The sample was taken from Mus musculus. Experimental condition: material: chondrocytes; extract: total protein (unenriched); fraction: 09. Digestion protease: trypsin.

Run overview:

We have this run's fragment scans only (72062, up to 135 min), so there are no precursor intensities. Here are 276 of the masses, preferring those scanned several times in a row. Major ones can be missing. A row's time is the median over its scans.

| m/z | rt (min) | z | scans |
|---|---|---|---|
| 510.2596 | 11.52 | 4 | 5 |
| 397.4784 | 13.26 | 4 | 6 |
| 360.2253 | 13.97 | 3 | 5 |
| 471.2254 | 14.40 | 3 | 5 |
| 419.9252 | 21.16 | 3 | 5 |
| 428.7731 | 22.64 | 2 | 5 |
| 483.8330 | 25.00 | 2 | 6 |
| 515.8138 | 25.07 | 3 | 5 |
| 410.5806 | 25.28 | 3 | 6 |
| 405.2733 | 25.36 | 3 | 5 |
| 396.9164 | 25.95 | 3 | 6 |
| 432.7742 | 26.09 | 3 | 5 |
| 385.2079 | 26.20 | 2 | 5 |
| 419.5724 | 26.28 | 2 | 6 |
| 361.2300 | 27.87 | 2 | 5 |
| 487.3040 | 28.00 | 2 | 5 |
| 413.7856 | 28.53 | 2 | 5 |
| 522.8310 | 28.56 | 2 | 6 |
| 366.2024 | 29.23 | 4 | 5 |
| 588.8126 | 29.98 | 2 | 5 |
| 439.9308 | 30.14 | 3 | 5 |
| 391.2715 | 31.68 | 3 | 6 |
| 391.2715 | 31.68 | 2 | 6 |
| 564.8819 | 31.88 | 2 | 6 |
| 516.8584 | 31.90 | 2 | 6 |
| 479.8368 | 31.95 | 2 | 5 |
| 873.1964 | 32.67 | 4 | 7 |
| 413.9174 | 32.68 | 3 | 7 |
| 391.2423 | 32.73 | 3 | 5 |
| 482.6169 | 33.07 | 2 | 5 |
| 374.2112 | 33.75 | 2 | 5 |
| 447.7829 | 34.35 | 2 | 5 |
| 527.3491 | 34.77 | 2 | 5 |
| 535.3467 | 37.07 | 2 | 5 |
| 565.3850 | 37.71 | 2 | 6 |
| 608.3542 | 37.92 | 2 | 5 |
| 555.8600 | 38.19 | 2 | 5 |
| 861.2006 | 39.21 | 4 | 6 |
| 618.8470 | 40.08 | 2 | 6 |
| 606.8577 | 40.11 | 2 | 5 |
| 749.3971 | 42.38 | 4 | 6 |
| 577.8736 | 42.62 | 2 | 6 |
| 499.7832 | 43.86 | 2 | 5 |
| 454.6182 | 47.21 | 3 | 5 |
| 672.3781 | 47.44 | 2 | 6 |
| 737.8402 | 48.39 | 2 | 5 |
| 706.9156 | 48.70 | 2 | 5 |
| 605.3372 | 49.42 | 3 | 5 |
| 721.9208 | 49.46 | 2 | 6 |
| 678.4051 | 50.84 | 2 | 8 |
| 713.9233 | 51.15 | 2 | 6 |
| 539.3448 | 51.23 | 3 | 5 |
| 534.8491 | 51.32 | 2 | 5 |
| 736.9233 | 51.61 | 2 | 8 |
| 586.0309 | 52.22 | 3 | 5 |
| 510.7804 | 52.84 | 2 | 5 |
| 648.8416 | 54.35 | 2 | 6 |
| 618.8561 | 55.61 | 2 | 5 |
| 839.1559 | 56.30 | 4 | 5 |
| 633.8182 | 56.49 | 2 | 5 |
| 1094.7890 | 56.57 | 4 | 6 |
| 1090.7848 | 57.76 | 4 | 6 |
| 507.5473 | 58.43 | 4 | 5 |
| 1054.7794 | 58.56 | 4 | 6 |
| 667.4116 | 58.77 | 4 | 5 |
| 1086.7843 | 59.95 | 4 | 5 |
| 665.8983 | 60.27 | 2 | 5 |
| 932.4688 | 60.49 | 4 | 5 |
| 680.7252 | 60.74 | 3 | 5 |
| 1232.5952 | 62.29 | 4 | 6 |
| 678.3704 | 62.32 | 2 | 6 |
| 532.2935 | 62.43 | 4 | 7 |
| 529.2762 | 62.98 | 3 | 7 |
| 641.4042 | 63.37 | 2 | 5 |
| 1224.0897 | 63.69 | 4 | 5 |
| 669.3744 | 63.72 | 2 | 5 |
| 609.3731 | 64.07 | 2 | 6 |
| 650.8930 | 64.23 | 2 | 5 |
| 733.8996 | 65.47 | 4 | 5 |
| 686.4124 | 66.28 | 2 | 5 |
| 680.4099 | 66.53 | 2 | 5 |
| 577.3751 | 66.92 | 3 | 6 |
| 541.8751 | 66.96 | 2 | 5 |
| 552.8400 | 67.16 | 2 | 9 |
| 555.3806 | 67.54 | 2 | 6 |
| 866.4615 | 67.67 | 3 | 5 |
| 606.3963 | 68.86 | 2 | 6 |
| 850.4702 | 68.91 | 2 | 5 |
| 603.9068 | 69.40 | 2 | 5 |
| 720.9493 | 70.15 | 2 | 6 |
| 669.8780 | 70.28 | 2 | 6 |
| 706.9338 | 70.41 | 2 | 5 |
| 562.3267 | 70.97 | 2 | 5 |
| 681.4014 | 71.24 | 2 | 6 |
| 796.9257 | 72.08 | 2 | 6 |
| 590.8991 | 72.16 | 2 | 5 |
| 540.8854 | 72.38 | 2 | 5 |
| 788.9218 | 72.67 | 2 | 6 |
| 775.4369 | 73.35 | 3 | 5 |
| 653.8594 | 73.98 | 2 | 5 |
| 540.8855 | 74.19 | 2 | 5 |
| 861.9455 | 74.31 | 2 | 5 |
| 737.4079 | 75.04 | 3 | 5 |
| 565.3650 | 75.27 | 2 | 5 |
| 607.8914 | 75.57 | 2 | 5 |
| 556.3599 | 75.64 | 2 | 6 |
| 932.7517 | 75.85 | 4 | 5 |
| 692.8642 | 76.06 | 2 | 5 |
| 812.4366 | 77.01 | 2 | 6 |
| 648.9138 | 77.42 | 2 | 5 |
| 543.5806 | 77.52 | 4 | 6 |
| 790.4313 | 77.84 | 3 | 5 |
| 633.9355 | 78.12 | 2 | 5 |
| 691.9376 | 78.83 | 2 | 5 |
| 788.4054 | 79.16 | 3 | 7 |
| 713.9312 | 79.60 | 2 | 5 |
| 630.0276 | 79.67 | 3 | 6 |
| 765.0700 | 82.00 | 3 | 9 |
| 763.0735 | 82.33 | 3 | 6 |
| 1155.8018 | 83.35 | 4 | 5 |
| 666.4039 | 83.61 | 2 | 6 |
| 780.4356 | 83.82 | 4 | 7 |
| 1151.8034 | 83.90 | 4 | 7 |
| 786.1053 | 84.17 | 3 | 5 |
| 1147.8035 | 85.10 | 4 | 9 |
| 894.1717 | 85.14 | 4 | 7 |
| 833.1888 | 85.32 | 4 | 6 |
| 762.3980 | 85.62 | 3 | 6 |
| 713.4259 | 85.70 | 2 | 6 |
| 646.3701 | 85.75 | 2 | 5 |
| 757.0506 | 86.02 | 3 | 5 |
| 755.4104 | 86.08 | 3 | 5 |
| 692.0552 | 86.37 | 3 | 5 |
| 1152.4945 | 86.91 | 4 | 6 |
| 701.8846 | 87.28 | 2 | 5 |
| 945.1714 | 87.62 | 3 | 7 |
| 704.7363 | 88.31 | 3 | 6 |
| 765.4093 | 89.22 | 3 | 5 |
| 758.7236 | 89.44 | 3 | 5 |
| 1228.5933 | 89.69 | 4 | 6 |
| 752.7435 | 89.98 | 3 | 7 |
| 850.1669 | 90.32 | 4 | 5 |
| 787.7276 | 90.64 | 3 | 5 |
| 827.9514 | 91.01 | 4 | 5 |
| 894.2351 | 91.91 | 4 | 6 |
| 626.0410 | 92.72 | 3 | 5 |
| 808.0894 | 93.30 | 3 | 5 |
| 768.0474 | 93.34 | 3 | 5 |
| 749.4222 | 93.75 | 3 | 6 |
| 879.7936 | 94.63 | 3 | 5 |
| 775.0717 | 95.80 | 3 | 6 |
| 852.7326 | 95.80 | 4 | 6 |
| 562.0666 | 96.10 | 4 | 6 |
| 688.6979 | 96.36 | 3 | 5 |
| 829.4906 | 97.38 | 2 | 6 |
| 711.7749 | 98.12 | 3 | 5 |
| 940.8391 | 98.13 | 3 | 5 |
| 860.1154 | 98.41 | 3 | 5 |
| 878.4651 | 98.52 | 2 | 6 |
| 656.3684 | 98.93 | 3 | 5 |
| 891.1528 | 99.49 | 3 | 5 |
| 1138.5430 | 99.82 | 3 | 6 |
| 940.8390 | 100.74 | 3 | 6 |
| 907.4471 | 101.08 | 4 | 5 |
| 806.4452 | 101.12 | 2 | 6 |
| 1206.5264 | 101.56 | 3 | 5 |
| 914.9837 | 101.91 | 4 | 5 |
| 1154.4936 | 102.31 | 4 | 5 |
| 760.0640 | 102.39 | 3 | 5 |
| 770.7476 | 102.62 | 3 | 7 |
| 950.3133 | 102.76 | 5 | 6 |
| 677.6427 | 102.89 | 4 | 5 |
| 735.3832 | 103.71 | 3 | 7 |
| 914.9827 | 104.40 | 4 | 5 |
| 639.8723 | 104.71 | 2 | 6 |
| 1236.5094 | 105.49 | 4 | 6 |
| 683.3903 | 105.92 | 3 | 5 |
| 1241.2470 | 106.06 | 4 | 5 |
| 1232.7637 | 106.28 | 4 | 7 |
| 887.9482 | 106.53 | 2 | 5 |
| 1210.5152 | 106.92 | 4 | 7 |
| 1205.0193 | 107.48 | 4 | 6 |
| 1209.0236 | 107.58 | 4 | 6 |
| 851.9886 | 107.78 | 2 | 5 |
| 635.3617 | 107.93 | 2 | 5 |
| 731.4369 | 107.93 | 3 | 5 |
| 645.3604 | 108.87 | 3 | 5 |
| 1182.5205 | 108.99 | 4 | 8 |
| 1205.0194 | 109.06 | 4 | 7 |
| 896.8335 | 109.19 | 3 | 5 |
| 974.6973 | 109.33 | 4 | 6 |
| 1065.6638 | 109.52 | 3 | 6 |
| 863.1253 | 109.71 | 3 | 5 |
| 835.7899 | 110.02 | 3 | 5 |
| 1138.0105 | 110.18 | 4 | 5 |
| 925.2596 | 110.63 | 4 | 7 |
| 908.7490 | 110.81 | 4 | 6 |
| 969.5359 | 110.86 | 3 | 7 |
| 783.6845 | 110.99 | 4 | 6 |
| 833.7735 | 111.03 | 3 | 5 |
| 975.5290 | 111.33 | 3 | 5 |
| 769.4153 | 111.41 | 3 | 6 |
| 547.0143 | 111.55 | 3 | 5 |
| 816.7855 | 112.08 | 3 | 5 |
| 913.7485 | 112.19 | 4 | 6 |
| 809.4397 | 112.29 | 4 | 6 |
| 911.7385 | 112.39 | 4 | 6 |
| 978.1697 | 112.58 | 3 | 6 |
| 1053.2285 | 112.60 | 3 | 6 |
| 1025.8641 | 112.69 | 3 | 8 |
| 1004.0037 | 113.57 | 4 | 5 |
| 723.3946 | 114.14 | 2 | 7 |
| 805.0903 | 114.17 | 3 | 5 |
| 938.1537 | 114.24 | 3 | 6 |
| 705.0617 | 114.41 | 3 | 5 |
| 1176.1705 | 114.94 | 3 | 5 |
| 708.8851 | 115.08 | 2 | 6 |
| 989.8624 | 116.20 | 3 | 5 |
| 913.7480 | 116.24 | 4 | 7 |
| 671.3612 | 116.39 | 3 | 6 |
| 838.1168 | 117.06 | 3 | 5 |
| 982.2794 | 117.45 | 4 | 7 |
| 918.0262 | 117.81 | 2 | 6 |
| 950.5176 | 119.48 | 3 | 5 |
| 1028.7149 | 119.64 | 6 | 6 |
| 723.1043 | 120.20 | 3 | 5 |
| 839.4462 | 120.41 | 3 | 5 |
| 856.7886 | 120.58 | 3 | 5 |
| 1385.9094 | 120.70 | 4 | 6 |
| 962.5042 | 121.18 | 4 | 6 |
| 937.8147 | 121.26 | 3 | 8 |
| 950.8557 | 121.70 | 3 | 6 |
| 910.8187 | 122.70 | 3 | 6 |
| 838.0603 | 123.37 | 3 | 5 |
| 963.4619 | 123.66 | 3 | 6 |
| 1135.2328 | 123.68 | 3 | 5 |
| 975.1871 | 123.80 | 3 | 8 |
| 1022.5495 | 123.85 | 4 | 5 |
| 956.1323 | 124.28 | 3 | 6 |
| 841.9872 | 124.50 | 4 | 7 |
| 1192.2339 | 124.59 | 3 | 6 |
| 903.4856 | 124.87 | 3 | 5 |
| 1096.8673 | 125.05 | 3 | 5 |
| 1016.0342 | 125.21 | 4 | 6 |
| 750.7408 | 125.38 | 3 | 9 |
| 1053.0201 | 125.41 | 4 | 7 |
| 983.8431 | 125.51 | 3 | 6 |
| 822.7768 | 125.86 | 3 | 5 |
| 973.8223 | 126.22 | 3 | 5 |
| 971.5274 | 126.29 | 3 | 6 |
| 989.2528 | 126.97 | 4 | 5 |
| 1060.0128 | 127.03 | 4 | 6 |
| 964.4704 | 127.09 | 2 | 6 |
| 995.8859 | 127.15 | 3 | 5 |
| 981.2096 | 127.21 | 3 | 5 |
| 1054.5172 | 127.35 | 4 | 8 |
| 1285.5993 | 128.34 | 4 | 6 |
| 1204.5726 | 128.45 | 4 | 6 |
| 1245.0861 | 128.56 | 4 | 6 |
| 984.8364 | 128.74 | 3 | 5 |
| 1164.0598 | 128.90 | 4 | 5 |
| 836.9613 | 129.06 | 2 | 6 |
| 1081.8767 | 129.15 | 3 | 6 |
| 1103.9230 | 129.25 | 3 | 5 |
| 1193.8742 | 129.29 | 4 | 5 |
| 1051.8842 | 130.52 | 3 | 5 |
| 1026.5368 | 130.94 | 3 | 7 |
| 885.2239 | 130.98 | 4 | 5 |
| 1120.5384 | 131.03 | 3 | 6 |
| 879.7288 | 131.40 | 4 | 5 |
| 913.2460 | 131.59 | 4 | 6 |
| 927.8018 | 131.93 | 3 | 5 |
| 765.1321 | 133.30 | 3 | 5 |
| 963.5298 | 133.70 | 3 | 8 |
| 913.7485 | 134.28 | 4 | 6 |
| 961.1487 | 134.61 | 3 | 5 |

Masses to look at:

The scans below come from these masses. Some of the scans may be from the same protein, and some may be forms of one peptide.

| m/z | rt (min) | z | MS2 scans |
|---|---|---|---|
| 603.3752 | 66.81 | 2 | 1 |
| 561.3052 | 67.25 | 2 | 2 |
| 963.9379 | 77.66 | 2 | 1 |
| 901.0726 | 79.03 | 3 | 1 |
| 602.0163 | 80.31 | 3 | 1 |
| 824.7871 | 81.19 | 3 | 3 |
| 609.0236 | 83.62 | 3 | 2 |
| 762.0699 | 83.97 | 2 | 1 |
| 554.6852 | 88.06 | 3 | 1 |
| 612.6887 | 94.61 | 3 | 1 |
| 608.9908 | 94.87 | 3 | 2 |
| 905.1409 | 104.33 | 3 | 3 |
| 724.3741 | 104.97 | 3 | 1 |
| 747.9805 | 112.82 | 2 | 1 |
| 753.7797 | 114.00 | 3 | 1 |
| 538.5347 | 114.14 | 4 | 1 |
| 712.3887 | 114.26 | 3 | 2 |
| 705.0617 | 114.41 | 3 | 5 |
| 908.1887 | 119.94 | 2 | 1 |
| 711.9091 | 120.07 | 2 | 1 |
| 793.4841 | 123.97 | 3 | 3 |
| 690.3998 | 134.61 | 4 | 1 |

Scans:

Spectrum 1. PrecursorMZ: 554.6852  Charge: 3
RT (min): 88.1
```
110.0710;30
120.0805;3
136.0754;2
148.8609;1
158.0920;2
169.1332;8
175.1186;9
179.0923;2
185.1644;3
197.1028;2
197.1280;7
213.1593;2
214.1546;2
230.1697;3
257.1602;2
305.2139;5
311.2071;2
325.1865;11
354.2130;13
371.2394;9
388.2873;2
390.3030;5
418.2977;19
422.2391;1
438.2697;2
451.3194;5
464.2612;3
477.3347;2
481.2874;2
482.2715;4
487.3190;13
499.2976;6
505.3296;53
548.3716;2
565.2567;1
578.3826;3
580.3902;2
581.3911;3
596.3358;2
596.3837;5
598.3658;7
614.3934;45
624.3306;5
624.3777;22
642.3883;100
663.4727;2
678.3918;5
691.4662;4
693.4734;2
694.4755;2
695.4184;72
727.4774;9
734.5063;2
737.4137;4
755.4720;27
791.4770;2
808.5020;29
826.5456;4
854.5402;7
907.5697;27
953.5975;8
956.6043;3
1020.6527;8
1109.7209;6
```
Fragment annotation: {"175.12": "y1", "371.24": "y3", "499.30": "y4", "598.37": "y5", "695.42": "y6", "808.50": "y7", "907.57": "y8", "1020.65": "y9", "418.30": "b1", "505.33": "b2", "642.39": "b3", "755.47": "b4", "854.54": "b5", "158.09": "y1-NH3", "257.16": "y2-NH3", "354.21": "y3-NH3", "481.29": "y4-H2O", "482.27": "y4-NH3", "678.39": "y6-NH3", "791.48": "y7-NH3", "487.32": "b2-H2O", "624.38": "b3-H2O", "390.30": "a1", "477.33": "a2", "614.39": "a3", "727.48": "a4", "826.55": "a5", "169.13": "internal PV-CO", "185.16": "internal LV-CO", "197.13": "internal PV", "213.16": "internal LV", "325.19": "internal PVQ", "422.24": "internal PVQP", "438.27": "internal LPVQ", "110.07": "immonium H", "305.21": "tag ion"}
Candidate peptides:
- [TMTpro]-ISHLVLPVQPVR (confidence 0.99)
Protein: Torsin-1A-interacting protein 2 (Tor1aip2, Q8BYU6)

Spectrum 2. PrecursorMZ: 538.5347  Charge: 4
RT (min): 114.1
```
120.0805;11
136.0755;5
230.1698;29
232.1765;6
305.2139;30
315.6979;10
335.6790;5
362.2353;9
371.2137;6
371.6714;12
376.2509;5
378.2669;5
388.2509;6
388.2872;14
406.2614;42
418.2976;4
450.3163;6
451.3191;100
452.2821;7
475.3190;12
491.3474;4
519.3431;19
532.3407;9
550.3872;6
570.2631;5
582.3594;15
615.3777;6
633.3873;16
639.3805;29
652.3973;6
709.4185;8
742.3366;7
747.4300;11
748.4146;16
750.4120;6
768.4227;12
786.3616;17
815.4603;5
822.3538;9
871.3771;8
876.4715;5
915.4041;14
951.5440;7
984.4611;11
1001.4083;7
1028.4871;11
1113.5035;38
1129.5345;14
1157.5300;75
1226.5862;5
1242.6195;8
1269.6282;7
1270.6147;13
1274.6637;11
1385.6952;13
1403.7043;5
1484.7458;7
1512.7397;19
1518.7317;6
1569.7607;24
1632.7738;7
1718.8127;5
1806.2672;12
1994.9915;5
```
Fragment annotation: {"451.32": "y1", "582.36": "y2", "639.38": "y3", "768.42": "y4", "1274.66": "y8", "1403.70": "y9", "1518.73": "y10", "1632.77": "y11", "406.26": "b1", "519.34": "b2", "633.39": "b3", "748.41": "b4", "1157.53": "b7", "1270.61": "b8", "1512.74": "b10", "1569.76": "b11", "750.41": "y4-H2O", "1385.70": "y9-H2O", "615.38": "b3-H2O", "378.27": "a1", "491.35": "a2", "1129.53": "a7", "1242.62": "a8", "1484.75": "a10", "305.21": "tag ion"}
Candidate peptides:
- [TMTpro]-TLNDELEIIEGMK[TMTpro] + a calcium ion in place of two protons (+37.947 Da) (site open) (confidence 0.90)
Protein: 60 kDa heat shock protein, mitochondrial (Hspd1, P63038)

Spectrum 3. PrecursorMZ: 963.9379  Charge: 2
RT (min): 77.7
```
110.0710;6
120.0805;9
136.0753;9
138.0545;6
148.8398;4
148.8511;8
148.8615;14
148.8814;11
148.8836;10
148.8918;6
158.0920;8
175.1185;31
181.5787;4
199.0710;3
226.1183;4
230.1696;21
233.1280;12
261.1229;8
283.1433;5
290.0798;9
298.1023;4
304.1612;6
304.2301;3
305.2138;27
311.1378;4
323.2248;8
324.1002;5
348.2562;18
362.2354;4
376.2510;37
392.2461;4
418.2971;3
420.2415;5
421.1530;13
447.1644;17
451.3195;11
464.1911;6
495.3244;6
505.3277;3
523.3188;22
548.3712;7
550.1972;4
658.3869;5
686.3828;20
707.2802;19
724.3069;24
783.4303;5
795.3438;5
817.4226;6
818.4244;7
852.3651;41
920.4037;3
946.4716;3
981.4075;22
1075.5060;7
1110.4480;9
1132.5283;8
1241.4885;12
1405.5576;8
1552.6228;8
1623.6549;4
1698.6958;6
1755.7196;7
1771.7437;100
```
Fragment annotation: {"175.12": "y1", "304.16": "y2", "464.19": "y3", "724.31": "y5", "795.34": "y6", "852.37": "y7", "981.41": "y8", "1110.45": "y9", "1241.49": "y10", "376.25": "b1", "523.32": "b2", "686.38": "b3", "817.42": "b4", "946.47": "b5", "1075.51": "b6", "1132.53": "b7", "158.09": "y1-NH3", "447.16": "y3-NH3", "707.28": "y5-NH3", "348.26": "a1", "495.32": "a2", "658.39": "a3", "226.12": "internal GAP", "233.13": "internal PY-CO", "261.12": "internal PY", "283.14": "internal FY-CO", "290.08": "internal C[Carbamidomethyl]E", "311.14": "internal FY", "324.10": "internal YC[Carbamidomethyl]", "421.15": "internal PYC[Carbamidomethyl]", "550.20": "internal PYC[Carbamidomethyl]E", "120.08": "immonium F", "136.08": "immonium Y", "305.21": "tag ion"}
Candidate peptides:
- [TMTpro]-AFYMEEGAPYC[Carbamidomethyl]ER (confidence 0.99)
Protein: PDZ and LIM domain protein 7 (Pdlim7, Q3TJD7)

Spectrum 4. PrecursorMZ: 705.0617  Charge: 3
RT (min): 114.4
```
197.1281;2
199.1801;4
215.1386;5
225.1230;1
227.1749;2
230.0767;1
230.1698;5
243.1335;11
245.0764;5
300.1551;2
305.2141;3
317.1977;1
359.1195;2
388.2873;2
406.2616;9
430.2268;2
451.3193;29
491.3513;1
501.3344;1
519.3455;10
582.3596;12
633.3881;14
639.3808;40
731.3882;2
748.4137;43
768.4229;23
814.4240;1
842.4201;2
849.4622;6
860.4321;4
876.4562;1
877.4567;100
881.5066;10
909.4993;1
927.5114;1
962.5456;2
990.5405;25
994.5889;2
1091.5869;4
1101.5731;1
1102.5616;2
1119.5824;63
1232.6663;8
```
Against scan 2, the neutral mass is about 37.95 Da lighter. Shared peaks include scan 2's b1, b2, b3, b4, y1, y2, y3 and y4. Moved by the same mass: that scan's b7 to 1119.58, b8 to 1232.67.
Fragment annotation: {"451.32": "y1", "582.36": "y2", "639.38": "y3", "768.42": "y4", "881.51": "y5", "994.59": "y6", "406.26": "b1", "519.35": "b2", "633.39": "b3", "748.41": "b4", "877.46": "b5", "990.54": "b6", "1119.58": "b7", "1232.67": "b8", "501.33": "b2-H2O", "731.39": "b4-NH3", "860.43": "b5-NH3", "1101.57": "b7-H2O", "1102.56": "b7-NH3", "491.35": "a2", "849.46": "a5", "962.55": "a6", "1091.59": "a7", "199.18": "internal II-CO", "215.14": "internal EL-CO", "225.12": "internal EL-H2O", "227.17": "internal II", "230.08": "internal ND", "243.13": "internal EL", "245.08": "internal DE", "300.16": "internal IEG", "359.12": "internal NDE", "305.21": "tag ion"}
Candidate peptides:
- [TMTpro]-TLNDELEIIEGMK[TMTpro] (confidence 0.99)
Protein: 60 kDa heat shock protein, mitochondrial (Hspd1, P63038)

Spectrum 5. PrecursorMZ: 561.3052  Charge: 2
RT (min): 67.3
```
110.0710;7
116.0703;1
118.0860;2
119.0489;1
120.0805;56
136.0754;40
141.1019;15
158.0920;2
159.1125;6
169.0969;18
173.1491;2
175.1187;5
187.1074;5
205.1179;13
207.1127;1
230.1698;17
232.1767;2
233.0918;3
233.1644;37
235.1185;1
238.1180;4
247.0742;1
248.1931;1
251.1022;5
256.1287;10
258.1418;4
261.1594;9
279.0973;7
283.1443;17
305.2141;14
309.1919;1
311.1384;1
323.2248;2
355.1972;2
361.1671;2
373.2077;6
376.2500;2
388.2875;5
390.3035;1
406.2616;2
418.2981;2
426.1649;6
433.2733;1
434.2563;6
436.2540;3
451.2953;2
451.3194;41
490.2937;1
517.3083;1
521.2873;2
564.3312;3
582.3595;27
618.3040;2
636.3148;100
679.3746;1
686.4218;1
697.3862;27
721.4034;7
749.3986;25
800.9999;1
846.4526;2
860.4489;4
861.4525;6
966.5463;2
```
Fragment annotation: {"118.09": "y1", "205.12": "y2", "373.21": "y4", "434.26": "b1", "521.29": "b2", "636.31": "b3", "749.40": "b4", "846.45": "b5", "187.11": "y2-H2O", "258.14": "y3-H2O", "355.20": "y4-H2O", "618.30": "b3-H2O", "406.26": "a1", "721.40": "a4", "238.12": "internal PAS-H2O", "256.13": "internal PAS", "305.21": "tag ion"}
Candidate peptides:
- [TMTpro]-ESDIPASV (confidence 0.99)
Protein: Protein farnesyltransferase/geranylgeranyltransferase type-1 subunit alpha (Fnta, Q61239)

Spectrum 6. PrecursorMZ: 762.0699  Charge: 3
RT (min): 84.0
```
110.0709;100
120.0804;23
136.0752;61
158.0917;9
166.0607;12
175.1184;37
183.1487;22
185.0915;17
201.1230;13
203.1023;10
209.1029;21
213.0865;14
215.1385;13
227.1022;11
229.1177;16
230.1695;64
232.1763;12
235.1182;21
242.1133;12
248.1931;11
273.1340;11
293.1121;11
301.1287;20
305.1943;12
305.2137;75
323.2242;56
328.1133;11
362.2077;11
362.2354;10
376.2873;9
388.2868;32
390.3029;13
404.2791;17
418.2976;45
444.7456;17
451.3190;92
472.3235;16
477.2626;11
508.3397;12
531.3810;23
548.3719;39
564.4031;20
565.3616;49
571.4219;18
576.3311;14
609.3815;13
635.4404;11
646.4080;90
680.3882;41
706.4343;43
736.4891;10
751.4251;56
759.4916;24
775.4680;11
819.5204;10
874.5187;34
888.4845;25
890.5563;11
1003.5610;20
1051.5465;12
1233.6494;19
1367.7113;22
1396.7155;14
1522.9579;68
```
Fragment annotation: {"451.32": "y1", "508.34": "y2", "565.36": "y3", "680.39": "y4", "751.43": "y5", "888.48": "y6", "444.75": "y6^2+", "1051.55": "y7", "418.30": "b1", "531.38": "b2", "646.41": "b3", "759.49": "b4", "874.52": "b5", "1003.56": "b6", "1233.65": "b8", "1396.72": "b9", "390.30": "a1", "201.12": "internal LD-CO", "209.10": "internal HA", "229.12": "internal LD", "273.13": "internal YH-CO", "293.11": "internal EY", "301.13": "internal YH", "110.07": "immonium H", "136.08": "immonium Y", "305.21": "tag ion"}
Candidate peptides:
- [TMTpro]-LLDIDETEYHADGGK[TMTpro] (confidence 0.99)
Protein: Receptor tyrosine-protein kinase erbB-2 (Erbb2, P70424)

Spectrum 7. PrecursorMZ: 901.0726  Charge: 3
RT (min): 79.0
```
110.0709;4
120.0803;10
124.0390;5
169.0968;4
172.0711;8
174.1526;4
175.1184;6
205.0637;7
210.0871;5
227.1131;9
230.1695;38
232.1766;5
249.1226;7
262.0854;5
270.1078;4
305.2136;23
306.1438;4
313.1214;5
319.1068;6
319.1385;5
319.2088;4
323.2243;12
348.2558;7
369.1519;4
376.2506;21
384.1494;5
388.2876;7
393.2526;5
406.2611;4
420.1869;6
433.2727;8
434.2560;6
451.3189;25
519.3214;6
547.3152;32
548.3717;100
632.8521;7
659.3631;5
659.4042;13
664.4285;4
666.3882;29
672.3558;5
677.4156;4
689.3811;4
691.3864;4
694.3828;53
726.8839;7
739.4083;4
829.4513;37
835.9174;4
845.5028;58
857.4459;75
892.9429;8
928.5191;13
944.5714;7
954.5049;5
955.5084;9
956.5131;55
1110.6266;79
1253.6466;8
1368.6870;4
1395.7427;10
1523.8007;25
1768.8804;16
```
Fragment annotation: {"313.12": "y2", "434.26": "b1", "1110.63": "b4", "632.85": "b6^2+", "1395.74": "b7", "726.88": "b8^2+", "1523.80": "b9", "835.92": "b10^2+", "892.94": "b12^2+", "249.12": "y2-CH4SO", "306.14": "y3-CH4SO", "420.19": "y5-CH4SO", "406.26": "a1", "172.07": "internal GGG", "262.09": "internal M[Oxidation]GG", "270.11": "internal DPG", "319.11": "internal GGGM[Oxidation]", "120.08": "immonium F", "305.21": "tag ion"}
Candidate peptides:
- [TMTpro]-EEK[TMTpro]DPGMGAM[Oxidation]GGMGGGMGGGM[Oxidation]F (confidence 0.65)
- [TMTpro]-EEK[TMTpro]DPGMGAM[Oxidation]GGM[Oxidation]GGGMGGGMF (confidence 0.05)
- [TMTpro]-EEK[TMTpro]DPGMGAMGGM[Oxidation]GGGMGGGM[Oxidation]F (confidence 0.05)
- [TMTpro]-EEK[TMTpro]DPGMGAM[Oxidation]GGMGGGM[Oxidation]GGGMF (confidence 0.05)
Localization is not certain.
Protein: 60 kDa heat shock protein, mitochondrial (Hspd1, P63038)

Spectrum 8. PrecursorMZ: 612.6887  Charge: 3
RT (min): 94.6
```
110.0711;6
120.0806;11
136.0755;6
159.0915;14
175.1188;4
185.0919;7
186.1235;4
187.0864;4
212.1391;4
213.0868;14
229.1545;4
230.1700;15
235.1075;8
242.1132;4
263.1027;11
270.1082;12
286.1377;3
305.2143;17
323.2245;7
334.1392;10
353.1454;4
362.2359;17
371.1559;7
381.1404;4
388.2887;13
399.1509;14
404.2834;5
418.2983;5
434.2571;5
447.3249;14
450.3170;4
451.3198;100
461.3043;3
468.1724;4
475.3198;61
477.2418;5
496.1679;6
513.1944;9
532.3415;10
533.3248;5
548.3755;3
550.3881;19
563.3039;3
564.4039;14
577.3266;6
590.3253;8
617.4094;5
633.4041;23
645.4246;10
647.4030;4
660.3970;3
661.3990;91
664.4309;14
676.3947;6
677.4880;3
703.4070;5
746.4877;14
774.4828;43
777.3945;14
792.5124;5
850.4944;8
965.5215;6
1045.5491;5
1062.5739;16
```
Fragment annotation: {"451.32": "y1", "550.39": "y2", "664.43": "y3", "850.49": "y5", "965.52": "y6", "1062.57": "y7", "362.24": "b1", "475.32": "b2", "661.40": "b3", "774.48": "b4", "647.40": "y3-NH3", "1045.55": "y7-NH3", "447.32": "a2", "633.40": "a3", "746.49": "a4", "185.09": "internal PD-CO", "213.09": "internal PD", "270.11": "internal PDG", "399.15": "internal PDGE", "513.19": "internal PDGEN", "159.09": "immonium W", "305.21": "tag ion"}
Candidate peptides:
- [TMTpro]-GIWIPDGENVK[TMTpro] (confidence 0.99)
Protein: Receptor tyrosine-protein kinase erbB-2 (Erbb2, P70424)

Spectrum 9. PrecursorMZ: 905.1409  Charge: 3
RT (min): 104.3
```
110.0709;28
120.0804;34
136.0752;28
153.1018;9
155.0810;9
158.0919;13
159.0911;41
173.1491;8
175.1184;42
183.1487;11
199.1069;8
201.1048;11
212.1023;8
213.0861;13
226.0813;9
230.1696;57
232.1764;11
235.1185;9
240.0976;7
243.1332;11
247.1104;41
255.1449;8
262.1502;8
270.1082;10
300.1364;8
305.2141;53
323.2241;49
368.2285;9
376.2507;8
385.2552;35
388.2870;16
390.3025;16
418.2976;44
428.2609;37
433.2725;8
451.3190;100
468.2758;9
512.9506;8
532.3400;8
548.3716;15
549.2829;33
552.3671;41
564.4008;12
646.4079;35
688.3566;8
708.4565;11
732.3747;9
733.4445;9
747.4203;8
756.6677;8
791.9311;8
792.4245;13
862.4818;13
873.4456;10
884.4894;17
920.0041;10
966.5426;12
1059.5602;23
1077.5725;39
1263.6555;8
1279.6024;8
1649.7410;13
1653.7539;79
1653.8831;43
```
Fragment annotation: {"451.32": "y1", "552.37": "y2", "708.46": "y4", "966.54": "y6", "418.30": "b1", "646.41": "b3", "733.44": "b4", "862.48": "b5", "1077.57": "b7", "1263.66": "b8", "1059.56": "b7-H2O", "390.30": "a1", "159.09": "immonium W", "305.21": "tag ion"}
Candidate peptides:
- [TMTpro]-LLDSESQWLENGAEEGVTK[TMTpro] (confidence 0.99)
Protein: Palmitoyltransferase ZDHHC20 (Zdhhc20, Q5Y5T1)

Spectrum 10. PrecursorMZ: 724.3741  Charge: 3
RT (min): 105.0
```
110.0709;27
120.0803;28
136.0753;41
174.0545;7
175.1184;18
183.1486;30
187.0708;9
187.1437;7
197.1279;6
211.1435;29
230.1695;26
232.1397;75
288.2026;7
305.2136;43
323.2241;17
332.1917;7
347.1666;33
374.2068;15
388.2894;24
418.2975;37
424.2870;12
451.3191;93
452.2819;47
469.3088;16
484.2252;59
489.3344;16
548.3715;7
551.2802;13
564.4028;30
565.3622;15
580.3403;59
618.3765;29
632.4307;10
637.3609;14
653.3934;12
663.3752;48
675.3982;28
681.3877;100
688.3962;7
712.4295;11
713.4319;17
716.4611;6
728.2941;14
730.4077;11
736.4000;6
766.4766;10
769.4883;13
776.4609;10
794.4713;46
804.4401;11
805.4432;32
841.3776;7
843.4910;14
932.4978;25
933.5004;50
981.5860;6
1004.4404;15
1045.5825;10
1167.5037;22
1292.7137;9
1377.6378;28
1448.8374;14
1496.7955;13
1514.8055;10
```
Fragment annotation: {"175.12": "y1", "232.14": "y2", "347.17": "y3", "484.23": "y4", "728.29": "y6", "841.38": "y7", "1004.44": "y8", "1167.50": "y9", "1377.64": "y11", "452.28": "b1", "580.34": "b2", "681.39": "b3", "794.47": "b4", "663.38": "b3-H2O", "776.46": "b4-H2O", "424.29": "a1", "653.39": "a3", "766.48": "a4", "183.15": "internal IP-CO", "211.14": "internal IP", "374.21": "internal PLY", "110.07": "immonium H", "120.08": "immonium F", "136.08": "immonium Y", "305.21": "tag ion"}
Candidate peptides:
- [TMTpro]-FQTIPLYYIEDHN[Deamidated]GR (confidence 0.99)
Protein: BMS1 homolog, ribosome assembly protein (Yeast) (Bms1, Q6PGF5)

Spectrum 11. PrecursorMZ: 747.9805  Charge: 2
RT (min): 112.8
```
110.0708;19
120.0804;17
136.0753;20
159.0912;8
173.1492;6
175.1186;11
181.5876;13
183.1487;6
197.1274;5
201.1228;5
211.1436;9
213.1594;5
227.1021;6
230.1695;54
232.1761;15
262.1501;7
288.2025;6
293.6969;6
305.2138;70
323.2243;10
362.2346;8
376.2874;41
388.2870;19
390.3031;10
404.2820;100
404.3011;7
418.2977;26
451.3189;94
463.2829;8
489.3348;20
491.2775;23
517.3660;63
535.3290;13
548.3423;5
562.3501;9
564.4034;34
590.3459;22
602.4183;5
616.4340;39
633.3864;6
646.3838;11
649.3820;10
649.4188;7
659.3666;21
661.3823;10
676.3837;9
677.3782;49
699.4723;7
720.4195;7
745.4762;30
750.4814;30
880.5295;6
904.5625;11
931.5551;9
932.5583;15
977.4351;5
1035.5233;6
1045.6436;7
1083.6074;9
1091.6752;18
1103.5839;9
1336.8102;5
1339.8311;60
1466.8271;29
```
Fragment annotation: {"451.32": "y1", "564.40": "y2", "750.48": "y3", "1091.68": "y6", "404.28": "b1", "517.37": "b2", "616.43": "b3", "745.48": "b4", "931.56": "b5", "376.29": "a1", "159.09": "immonium W", "305.21": "tag ion"}
Candidate peptides:
- [TMTpro]-VLVEWLK[TMTpro] (confidence 0.98)
Protein: Protein farnesyltransferase/geranylgeranyltransferase type-1 subunit alpha (Fnta, Q61239)

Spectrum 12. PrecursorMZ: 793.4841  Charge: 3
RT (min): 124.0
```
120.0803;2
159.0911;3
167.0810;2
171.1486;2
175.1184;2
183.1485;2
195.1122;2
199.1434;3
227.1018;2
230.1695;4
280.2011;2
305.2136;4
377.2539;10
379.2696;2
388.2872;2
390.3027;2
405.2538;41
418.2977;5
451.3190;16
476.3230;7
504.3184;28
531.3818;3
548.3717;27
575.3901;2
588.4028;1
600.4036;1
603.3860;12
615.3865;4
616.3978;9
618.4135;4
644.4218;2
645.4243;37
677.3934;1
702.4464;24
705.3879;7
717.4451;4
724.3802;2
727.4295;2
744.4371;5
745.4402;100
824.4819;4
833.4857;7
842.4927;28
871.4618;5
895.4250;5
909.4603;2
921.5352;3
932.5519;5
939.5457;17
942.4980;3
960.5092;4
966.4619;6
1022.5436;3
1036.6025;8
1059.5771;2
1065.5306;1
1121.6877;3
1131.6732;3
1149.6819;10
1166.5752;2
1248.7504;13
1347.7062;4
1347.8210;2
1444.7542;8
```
Fragment annotation: {"451.32": "y1", "548.37": "y2", "645.42": "y3", "702.45": "y4", "833.49": "y5", "932.55": "y6", "615.39": "y9^2+", "616.40": "b3", "745.44": "b4", "842.49": "b5", "939.55": "b6", "1036.60": "b7", "1149.68": "b8", "1248.75": "b9", "1347.82": "b10", "727.43": "b4-H2O", "824.48": "b5-H2O", "921.54": "b6-H2O", "1131.67": "b8-H2O", "588.40": "a3", "717.45": "a4", "1121.69": "a8", "171.15": "internal VV-CO", "195.11": "internal PP", "199.14": "internal VV", "227.10": "internal EP", "504.32": "internal PPPIV", "603.39": "internal PPPIVV", "305.21": "tag ion"}
Candidate peptides:
- [TMTpro]-TPLEPPPIVVVVMGPPK[TMTpro] (confidence 0.99)
Protein: BMS1 homolog, ribosome assembly protein (Yeast) (Bms1, Q6PGF5)

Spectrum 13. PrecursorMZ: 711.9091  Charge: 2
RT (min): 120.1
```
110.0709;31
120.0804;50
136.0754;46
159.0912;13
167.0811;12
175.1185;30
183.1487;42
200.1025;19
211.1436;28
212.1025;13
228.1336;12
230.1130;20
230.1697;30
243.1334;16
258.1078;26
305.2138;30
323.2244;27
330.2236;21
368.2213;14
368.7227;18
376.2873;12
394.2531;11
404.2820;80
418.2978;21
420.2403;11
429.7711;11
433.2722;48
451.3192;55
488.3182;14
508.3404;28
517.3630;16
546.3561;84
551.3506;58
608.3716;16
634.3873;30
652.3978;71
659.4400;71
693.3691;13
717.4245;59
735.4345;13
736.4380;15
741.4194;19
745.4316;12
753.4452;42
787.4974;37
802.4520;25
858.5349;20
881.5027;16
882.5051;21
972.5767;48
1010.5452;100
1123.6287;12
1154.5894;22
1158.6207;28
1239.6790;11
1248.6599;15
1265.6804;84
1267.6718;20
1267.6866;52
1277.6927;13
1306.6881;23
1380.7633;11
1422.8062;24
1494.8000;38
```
Fragment annotation: {"175.12": "y1", "488.32": "y4", "693.37": "b3", "1422.81": "prec", "159.09": "immonium W", "305.21": "tag ion"}
Candidate peptides:
- [TMTpro]-WMALESILR (confidence 0.45)
Protein: Receptor tyrosine-protein kinase erbB-2 (Erbb2, P70424), if the peptide is right

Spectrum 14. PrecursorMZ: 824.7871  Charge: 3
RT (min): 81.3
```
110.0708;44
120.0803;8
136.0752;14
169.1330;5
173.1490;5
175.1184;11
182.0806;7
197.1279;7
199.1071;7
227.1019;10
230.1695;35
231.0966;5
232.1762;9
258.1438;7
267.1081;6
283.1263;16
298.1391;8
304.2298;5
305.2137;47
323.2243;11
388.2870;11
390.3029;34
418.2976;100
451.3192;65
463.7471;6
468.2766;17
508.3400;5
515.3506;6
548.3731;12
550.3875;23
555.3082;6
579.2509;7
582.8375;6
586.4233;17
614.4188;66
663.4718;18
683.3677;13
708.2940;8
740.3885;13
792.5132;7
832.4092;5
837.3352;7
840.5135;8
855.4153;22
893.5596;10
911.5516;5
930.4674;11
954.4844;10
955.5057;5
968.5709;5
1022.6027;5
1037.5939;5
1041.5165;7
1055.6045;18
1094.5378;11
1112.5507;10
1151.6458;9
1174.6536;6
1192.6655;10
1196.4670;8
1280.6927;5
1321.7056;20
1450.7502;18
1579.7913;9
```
Fragment annotation: {"451.32": "y1", "550.39": "y2", "663.47": "y3", "792.51": "y4", "893.56": "y5", "1022.60": "y6", "1151.65": "y7", "1280.69": "y8", "418.30": "b1", "515.35": "b2", "614.42": "b3", "840.51": "b5", "911.55": "b6", "968.57": "b7", "1055.60": "b8", "1192.67": "b9", "1321.71": "b10", "1450.75": "b11", "1579.79": "b12", "1037.59": "b8-H2O", "1174.65": "b9-H2O", "390.30": "a1", "586.42": "a3", "169.13": "internal PV-CO", "197.13": "internal PV", "199.11": "internal PE-CO", "227.10": "internal PE", "231.10": "internal ET", "267.11": "internal HE", "298.14": "internal PEA", "579.25": "internal PEAGSH", "110.07": "immonium H", "305.21": "tag ion"}
Candidate peptides:
- [TMTpro]-LPVPEAGSHEEETELVK[TMTpro] (confidence 0.99)
Protein: Torsin-1A-interacting protein 2 (Tor1aip2, Q8BYU6)

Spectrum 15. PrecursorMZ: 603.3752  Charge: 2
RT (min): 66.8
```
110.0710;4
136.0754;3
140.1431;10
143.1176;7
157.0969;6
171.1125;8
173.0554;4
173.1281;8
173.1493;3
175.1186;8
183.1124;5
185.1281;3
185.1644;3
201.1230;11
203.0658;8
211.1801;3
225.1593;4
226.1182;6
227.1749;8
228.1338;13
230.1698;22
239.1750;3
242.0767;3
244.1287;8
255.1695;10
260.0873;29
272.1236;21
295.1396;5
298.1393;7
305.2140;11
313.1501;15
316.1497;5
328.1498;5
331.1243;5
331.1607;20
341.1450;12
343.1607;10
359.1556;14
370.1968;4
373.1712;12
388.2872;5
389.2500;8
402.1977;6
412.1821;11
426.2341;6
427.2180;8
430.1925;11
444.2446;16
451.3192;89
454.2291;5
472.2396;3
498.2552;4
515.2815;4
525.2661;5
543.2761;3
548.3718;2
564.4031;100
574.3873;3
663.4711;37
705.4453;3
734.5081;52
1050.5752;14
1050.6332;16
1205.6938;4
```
Fragment annotation: {"451.32": "y1", "564.40": "y2", "663.47": "y3", "734.51": "y4", "201.12": "b2", "316.15": "b3", "373.17": "b4", "472.24": "b5", "543.28": "b6", "183.11": "b2-H2O", "298.14": "b3-H2O", "454.23": "b5-H2O", "525.27": "b6-H2O", "173.13": "a2", "444.24": "a5", "515.28": "a6", "143.12": "internal VA-CO", "157.10": "internal GV", "171.11": "internal VA", "173.06": "internal DG", "203.07": "internal SD", "228.13": "internal GVA", "242.08": "internal SDG-H2O", "260.09": "internal SDG", "272.12": "internal DGV", "343.16": "internal DGVA", "359.16": "internal SDGV", "305.21": "tag ion"}
Candidate peptides:
- LSDGVAVLK[TMTpro] (confidence 0.99)
Protein: 60 kDa heat shock protein, mitochondrial (Hspd1, P63038)

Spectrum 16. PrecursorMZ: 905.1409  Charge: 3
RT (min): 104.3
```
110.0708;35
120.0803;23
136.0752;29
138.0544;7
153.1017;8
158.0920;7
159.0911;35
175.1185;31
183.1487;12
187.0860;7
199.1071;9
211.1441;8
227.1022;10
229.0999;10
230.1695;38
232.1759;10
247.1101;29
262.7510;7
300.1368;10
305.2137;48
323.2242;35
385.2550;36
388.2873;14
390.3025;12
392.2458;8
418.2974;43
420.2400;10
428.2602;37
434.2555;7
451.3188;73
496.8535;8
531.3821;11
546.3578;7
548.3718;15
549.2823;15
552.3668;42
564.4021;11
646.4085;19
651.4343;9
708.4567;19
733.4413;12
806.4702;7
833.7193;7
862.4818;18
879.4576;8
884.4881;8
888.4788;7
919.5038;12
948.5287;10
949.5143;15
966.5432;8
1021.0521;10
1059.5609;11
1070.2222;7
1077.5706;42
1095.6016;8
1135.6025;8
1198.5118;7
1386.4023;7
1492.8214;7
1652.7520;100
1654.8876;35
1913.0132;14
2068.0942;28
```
The same precursor as scan 9 and at about the same time. Recurring here: scan 9's b3, b4, b5, b7, y1, y2, y4 and y6.
Fragment annotation: {"451.32": "y1", "552.37": "y2", "651.43": "y3", "708.46": "y4", "966.54": "y6", "418.30": "b1", "531.38": "b2", "646.41": "b3", "733.44": "b4", "862.48": "b5", "949.51": "b6", "1077.57": "b7", "948.53": "y6-H2O", "1059.56": "b7-H2O", "390.30": "a1", "159.09": "immonium W", "305.21": "tag ion"}
Candidate peptides:
- [TMTpro]-LLDSESQWLENGAEEGVTK[TMTpro] (confidence 0.99)
Protein: Palmitoyltransferase ZDHHC20 (Zdhhc20, Q5Y5T1)

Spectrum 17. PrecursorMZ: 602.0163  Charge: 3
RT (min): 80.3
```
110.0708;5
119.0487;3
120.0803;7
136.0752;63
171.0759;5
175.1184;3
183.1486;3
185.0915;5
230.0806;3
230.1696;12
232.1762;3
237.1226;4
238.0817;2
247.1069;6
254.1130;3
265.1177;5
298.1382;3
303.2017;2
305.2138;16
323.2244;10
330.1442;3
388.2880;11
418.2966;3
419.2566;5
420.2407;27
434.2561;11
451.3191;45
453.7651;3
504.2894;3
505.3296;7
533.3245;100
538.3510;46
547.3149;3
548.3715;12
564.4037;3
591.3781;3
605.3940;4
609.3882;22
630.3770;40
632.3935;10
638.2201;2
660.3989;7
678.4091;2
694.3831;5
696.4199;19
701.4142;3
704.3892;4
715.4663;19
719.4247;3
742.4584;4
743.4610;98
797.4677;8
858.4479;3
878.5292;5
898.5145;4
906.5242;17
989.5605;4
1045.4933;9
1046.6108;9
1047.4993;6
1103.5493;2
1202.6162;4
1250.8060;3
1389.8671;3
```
Fragment annotation: {"451.32": "y1", "538.35": "y2", "609.39": "y3", "696.42": "y4", "797.47": "y5", "898.51": "y6", "420.24": "b1", "533.32": "b2", "630.38": "b3", "743.46": "b4", "906.52": "b5", "591.38": "y3-H2O", "678.41": "y4-H2O", "989.56": "b6-H2O", "505.33": "a2", "715.47": "a4", "878.53": "a5", "237.12": "internal YT-CO", "247.11": "internal YT-H2O", "265.12": "internal YT", "136.08": "immonium Y", "305.21": "tag ion"}
Candidate peptides:
- [TMTpro]-DLPIYTTSASK[TMTpro] (confidence 0.99)
Protein: Palmitoyltransferase ZDHHC20 (Zdhhc20, Q5Y5T1)

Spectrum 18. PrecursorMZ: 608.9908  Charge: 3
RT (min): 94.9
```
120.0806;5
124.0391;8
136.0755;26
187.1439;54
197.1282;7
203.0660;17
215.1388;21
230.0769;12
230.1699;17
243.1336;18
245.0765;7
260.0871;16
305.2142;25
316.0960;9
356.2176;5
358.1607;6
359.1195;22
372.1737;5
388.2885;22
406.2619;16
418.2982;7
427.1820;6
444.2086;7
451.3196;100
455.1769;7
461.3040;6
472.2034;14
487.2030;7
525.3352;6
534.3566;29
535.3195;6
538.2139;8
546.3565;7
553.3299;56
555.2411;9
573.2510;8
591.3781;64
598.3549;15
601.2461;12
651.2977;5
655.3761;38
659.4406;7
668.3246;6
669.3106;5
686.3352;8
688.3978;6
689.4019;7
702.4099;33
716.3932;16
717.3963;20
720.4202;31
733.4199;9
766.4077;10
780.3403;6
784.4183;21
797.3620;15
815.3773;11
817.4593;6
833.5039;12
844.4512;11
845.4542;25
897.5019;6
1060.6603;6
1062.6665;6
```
Fragment annotation: {"451.32": "y1", "598.35": "y2", "655.38": "y3", "784.42": "y4", "897.50": "y5", "215.14": "b2", "444.21": "b4", "573.25": "b5", "686.34": "b6", "815.38": "b7", "534.36": "y2-CH4SO", "591.38": "y3-CH4SO", "720.42": "y4-CH4SO", "766.41": "y4-H2O", "833.50": "y5-CH4SO", "197.13": "b2-H2O", "427.18": "b4-NH3", "555.24": "b5-H2O", "668.32": "b6-H2O", "669.31": "b6-NH3", "797.36": "b7-H2O", "187.14": "a2", "356.22": "internal LEI", "358.16": "internal DEL", "359.12": "internal NDE", "372.17": "internal ELE", "472.20": "internal LNDE", "487.20": "internal DELE", "305.21": "tag ion"}
Candidate peptides:
- TLNDELEIIEGM[Oxidation]K[TMTpro] (confidence 0.99)
Protein: 60 kDa heat shock protein, mitochondrial (Hspd1, P63038)

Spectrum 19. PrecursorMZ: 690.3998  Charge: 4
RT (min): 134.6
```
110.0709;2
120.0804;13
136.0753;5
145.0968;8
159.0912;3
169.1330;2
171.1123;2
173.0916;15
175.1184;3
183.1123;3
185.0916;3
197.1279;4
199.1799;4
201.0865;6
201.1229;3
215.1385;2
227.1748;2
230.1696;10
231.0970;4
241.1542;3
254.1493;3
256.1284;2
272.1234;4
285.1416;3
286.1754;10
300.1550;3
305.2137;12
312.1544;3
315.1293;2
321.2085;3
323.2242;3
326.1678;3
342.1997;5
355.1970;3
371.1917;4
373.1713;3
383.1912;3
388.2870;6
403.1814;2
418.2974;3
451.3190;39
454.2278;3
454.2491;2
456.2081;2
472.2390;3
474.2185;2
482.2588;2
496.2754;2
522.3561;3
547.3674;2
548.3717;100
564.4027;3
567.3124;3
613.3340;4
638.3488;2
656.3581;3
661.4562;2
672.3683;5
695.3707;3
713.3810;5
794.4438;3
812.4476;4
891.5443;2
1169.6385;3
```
Fragment annotation: {"451.32": "y1", "548.37": "y2", "661.46": "y3", "891.54": "y5", "173.09": "b2", "286.18": "b3", "656.36": "b7", "713.38": "b8", "812.45": "b9", "496.28": "b5-H2O", "567.31": "b6-H2O", "638.35": "b7-H2O", "695.37": "b8-H2O", "794.44": "b9-H2O", "145.10": "a2", "171.11": "internal VA", "183.11": "internal SL-H2O", "197.13": "internal LT-H2O", "199.18": "internal LL-CO", "201.09": "internal AE", "201.12": "internal SL", "215.14": "internal LT", "227.17": "internal LL", "231.10": "internal TE", "272.12": "internal AEA", "300.16": "internal LDA", "315.13": "internal DAAG", "342.20": "internal LLD", "371.19": "internal LDAA", "373.17": "internal TAEA", "403.18": "internal TTAE", "305.21": "tag ion"}
Candidate peptides:
- TALLDAAGVASLLTTAEAVVTEIPK[TMTpro] (confidence 0.90)
Protein: 60 kDa heat shock protein, mitochondrial (Hspd1, P63038)

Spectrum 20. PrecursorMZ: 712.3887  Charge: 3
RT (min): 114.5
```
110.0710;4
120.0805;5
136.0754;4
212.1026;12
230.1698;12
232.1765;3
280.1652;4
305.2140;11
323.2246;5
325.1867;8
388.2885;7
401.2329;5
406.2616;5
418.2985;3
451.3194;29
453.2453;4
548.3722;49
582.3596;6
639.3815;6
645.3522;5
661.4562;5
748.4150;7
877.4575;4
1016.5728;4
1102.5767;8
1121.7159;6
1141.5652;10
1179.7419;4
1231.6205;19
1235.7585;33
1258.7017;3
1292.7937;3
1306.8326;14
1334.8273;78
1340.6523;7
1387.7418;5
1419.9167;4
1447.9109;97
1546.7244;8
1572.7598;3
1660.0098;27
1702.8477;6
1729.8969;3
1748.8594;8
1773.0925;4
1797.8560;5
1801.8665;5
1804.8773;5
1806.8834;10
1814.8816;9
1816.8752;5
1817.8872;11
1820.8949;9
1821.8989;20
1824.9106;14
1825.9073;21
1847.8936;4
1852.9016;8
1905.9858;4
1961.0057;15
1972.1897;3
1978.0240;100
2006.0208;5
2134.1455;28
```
Fragment annotation: {"451.32": "y1", "582.36": "y2", "639.38": "y3", "1016.57": "y6", "1258.70": "y8", "1387.74": "y9", "1729.90": "y12", "406.26": "b1", "748.42": "b4", "877.46": "b5", "305.21": "tag ion"}
Candidate peptides:
- [TMTpro]-TLNDELEIIEGMK[TMTpro] + a sodium ion in place of a proton (+21.982 Da) (site open) (confidence 0.40)
Protein: 60 kDa heat shock protein, mitochondrial (Hspd1, P63038), if the peptide is right

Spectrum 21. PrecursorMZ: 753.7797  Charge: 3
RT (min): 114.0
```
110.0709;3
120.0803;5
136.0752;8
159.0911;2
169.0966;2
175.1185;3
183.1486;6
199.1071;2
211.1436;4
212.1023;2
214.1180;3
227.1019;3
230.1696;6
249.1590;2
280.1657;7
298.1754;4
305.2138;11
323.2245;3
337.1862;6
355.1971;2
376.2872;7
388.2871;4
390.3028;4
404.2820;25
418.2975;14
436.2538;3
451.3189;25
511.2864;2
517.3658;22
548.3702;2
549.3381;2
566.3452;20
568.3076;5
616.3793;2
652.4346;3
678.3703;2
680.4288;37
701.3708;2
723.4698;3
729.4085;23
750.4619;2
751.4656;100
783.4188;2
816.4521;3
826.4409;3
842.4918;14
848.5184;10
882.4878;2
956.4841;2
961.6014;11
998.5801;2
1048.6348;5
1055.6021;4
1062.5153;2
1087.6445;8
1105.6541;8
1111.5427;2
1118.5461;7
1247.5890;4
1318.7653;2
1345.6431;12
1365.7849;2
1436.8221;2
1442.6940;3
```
Fragment annotation: {"451.32": "y1", "566.35": "y2", "729.41": "y3", "842.49": "y4", "998.58": "y6", "1055.60": "y7", "418.30": "b1", "517.37": "b2", "680.43": "b3", "751.47": "b4", "848.52": "b5", "961.60": "b6", "1048.63": "b7", "1105.65": "b8", "1318.77": "b11", "1087.64": "b8-H2O", "390.30": "a1", "652.43": "a3", "723.47": "a4", "169.10": "internal AP", "183.15": "internal PL-CO", "211.14": "internal PL", "214.12": "internal GVG", "280.17": "internal PLS-H2O", "298.18": "internal PLS", "355.20": "internal PLSG", "511.29": "internal PLSGVG", "136.08": "immonium Y", "305.21": "tag ion"}
Candidate peptides:
- [TMTpro]-LVYAPLSGVGGVLYDK[TMTpro] (confidence 0.99)
Protein: BMS1 homolog, ribosome assembly protein (Yeast) (Bms1, Q6PGF5)

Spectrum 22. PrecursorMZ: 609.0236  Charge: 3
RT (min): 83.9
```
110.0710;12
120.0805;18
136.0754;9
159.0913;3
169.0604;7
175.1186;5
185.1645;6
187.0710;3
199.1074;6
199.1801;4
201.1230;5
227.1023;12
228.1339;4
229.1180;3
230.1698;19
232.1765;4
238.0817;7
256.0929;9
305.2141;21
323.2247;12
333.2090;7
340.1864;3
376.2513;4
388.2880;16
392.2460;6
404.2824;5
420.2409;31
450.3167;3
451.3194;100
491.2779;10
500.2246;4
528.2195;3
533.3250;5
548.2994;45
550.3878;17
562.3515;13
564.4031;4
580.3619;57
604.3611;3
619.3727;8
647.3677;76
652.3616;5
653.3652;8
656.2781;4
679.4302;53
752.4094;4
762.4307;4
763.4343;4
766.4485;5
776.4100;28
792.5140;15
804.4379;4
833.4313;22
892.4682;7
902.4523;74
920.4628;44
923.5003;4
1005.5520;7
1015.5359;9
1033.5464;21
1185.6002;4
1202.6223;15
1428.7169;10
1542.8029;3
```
Fragment annotation: {"451.32": "y1", "580.36": "y2", "679.43": "y3", "792.51": "y4", "420.24": "b1", "491.28": "b2", "548.30": "b3", "647.37": "b4", "776.41": "b5", "833.43": "b6", "920.46": "b7", "1033.55": "b8", "562.35": "y2-H2O", "902.45": "b7-H2O", "1015.54": "b8-H2O", "392.25": "a1", "619.37": "a4", "892.47": "a7", "1005.55": "a8", "169.06": "internal EG-H2O", "187.07": "internal EG", "201.12": "internal SL", "228.13": "internal AGV", "229.12": "internal VE", "305.21": "tag ion"}
Candidate peptides:
- [TMTpro]-N[Deamidated]AGVEGSLIVEK[TMTpro] (confidence 0.99)
Protein: 60 kDa heat shock protein, mitochondrial (Hspd1, P63038)

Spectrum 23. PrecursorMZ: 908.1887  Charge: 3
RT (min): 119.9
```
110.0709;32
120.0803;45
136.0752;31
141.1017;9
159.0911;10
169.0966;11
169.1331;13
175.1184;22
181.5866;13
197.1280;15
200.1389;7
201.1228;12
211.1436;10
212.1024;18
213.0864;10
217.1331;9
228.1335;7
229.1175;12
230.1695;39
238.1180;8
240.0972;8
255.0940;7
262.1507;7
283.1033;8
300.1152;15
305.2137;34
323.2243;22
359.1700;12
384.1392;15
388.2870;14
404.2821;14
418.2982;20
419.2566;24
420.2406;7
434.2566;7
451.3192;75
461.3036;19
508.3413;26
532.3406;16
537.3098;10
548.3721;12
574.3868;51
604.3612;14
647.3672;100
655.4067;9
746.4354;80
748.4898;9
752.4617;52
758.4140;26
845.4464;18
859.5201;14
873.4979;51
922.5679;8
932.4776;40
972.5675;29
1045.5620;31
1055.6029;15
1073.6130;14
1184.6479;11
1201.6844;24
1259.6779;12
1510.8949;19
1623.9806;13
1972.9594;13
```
Fragment annotation: no assignments
Candidate peptides: none found

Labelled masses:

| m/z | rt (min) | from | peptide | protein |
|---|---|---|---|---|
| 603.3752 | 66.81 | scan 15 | LSDGVAVLK[TMTpro] | Hspd1 |
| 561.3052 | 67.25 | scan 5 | [TMTpro]-ESDIPASV | Fnta |
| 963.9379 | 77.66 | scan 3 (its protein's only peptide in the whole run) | [TMTpro]-AFYMEEGAPYC[Carbamidomethyl]ER | Pdlim7 (rests on one peptide) |
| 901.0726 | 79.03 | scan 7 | [TMTpro]-EEK[TMTpro]DPGMGAM[Oxidation]GGMGGGMGGGM[Oxidation]F (site uncertain) | Hspd1 |
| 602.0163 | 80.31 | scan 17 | [TMTpro]-DLPIYTTSASK[TMTpro] | Zdhhc20 |
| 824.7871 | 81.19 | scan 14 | [TMTpro]-LPVPEAGSHEEETELVK[TMTpro] | Tor1aip2 |
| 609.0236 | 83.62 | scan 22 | [TMTpro]-N[Deamidated]AGVEGSLIVEK[TMTpro] | Hspd1 |
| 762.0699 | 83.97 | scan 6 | [TMTpro]-LLDIDETEYHADGGK[TMTpro] | Erbb2 |
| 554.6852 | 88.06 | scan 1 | [TMTpro]-ISHLVLPVQPVR | Tor1aip2 |
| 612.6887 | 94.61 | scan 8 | [TMTpro]-GIWIPDGENVK[TMTpro] | Erbb2 |
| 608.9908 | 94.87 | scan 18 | TLNDELEIIEGM[Oxidation]K[TMTpro] | Hspd1 |
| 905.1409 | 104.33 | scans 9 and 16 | [TMTpro]-LLDSESQWLENGAEEGVTK[TMTpro] | Zdhhc20 |
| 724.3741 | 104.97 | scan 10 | [TMTpro]-FQTIPLYYIEDHN[Deamidated]GR | Bms1 |
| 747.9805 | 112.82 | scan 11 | [TMTpro]-VLVEWLK[TMTpro] | Fnta |
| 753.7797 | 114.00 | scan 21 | [TMTpro]-LVYAPLSGVGGVLYDK[TMTpro] | Bms1 |
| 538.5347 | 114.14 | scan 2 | [TMTpro]-TLNDELEIIEGMK[TMTpro] and a calcium ion in place of two protons (+37.947 Da), position not fixed by the fragments | Hspd1 |
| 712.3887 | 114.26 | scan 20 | [TMTpro]-TLNDELEIIEGMK[TMTpro] and a sodium ion in place of a proton (+21.982 Da), position not fixed by the fragments (only a guess) | Hspd1, if the peptide is right |
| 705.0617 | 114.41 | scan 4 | [TMTpro]-TLNDELEIIEGMK[TMTpro] | Hspd1 |
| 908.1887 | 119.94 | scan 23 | unknown | - |
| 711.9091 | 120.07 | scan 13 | [TMTpro]-WMALESILR (only a guess) | Erbb2, if the peptide is right |
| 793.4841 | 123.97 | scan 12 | [TMTpro]-TPLEPPPIVVVVMGPPK[TMTpro] | Bms1 |
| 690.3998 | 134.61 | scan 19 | TALLDAAGVASLLTTAEAVVTEIPK[TMTpro] | Hspd1 |

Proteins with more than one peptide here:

- Scans 1 and 14: 2 peptides of Torsin-1A-interacting protein 2 (Tor1aip2, Q8BYU6). These scans cover residues 213-229 and 482-493 of its 502 residues.
- Scans 2, 4, 7, 15, 18, 19 and 22: 5 peptides of 60 kDa heat shock protein, mitochondrial (Hspd1, P63038). These scans cover residues 206-218, 397-405, 482-493 and 527-573 of its 573 residues. Scan 20 may belong here too.
- Scans 5 and 11: 2 peptides of Protein farnesyltransferase/geranylgeranyltransferase type-1 subunit alpha (Fnta, Q61239). These scans cover residues 174-180 and 370-377 of its 377 residues.
- Scans 6 and 8: 2 peptides of Receptor tyrosine-protein kinase erbB-2 (Erbb2, P70424). These scans cover residues 738-748 and 870-884 of its 1256 residues. Scan 13 may belong here too.
- Scans 9, 16 and 17: 2 peptides of Palmitoyltransferase ZDHHC20 (Zdhhc20, Q5Y5T1). These scans cover residues 113-123 and 349-367 of its 380 residues.
- Scans 10, 12 and 21: 3 peptides of BMS1 homolog, ribosome assembly protein (Yeast) (Bms1, Q6PGF5). These scans cover residues 76-92, 334-349 and 955-969 of its 1284 residues.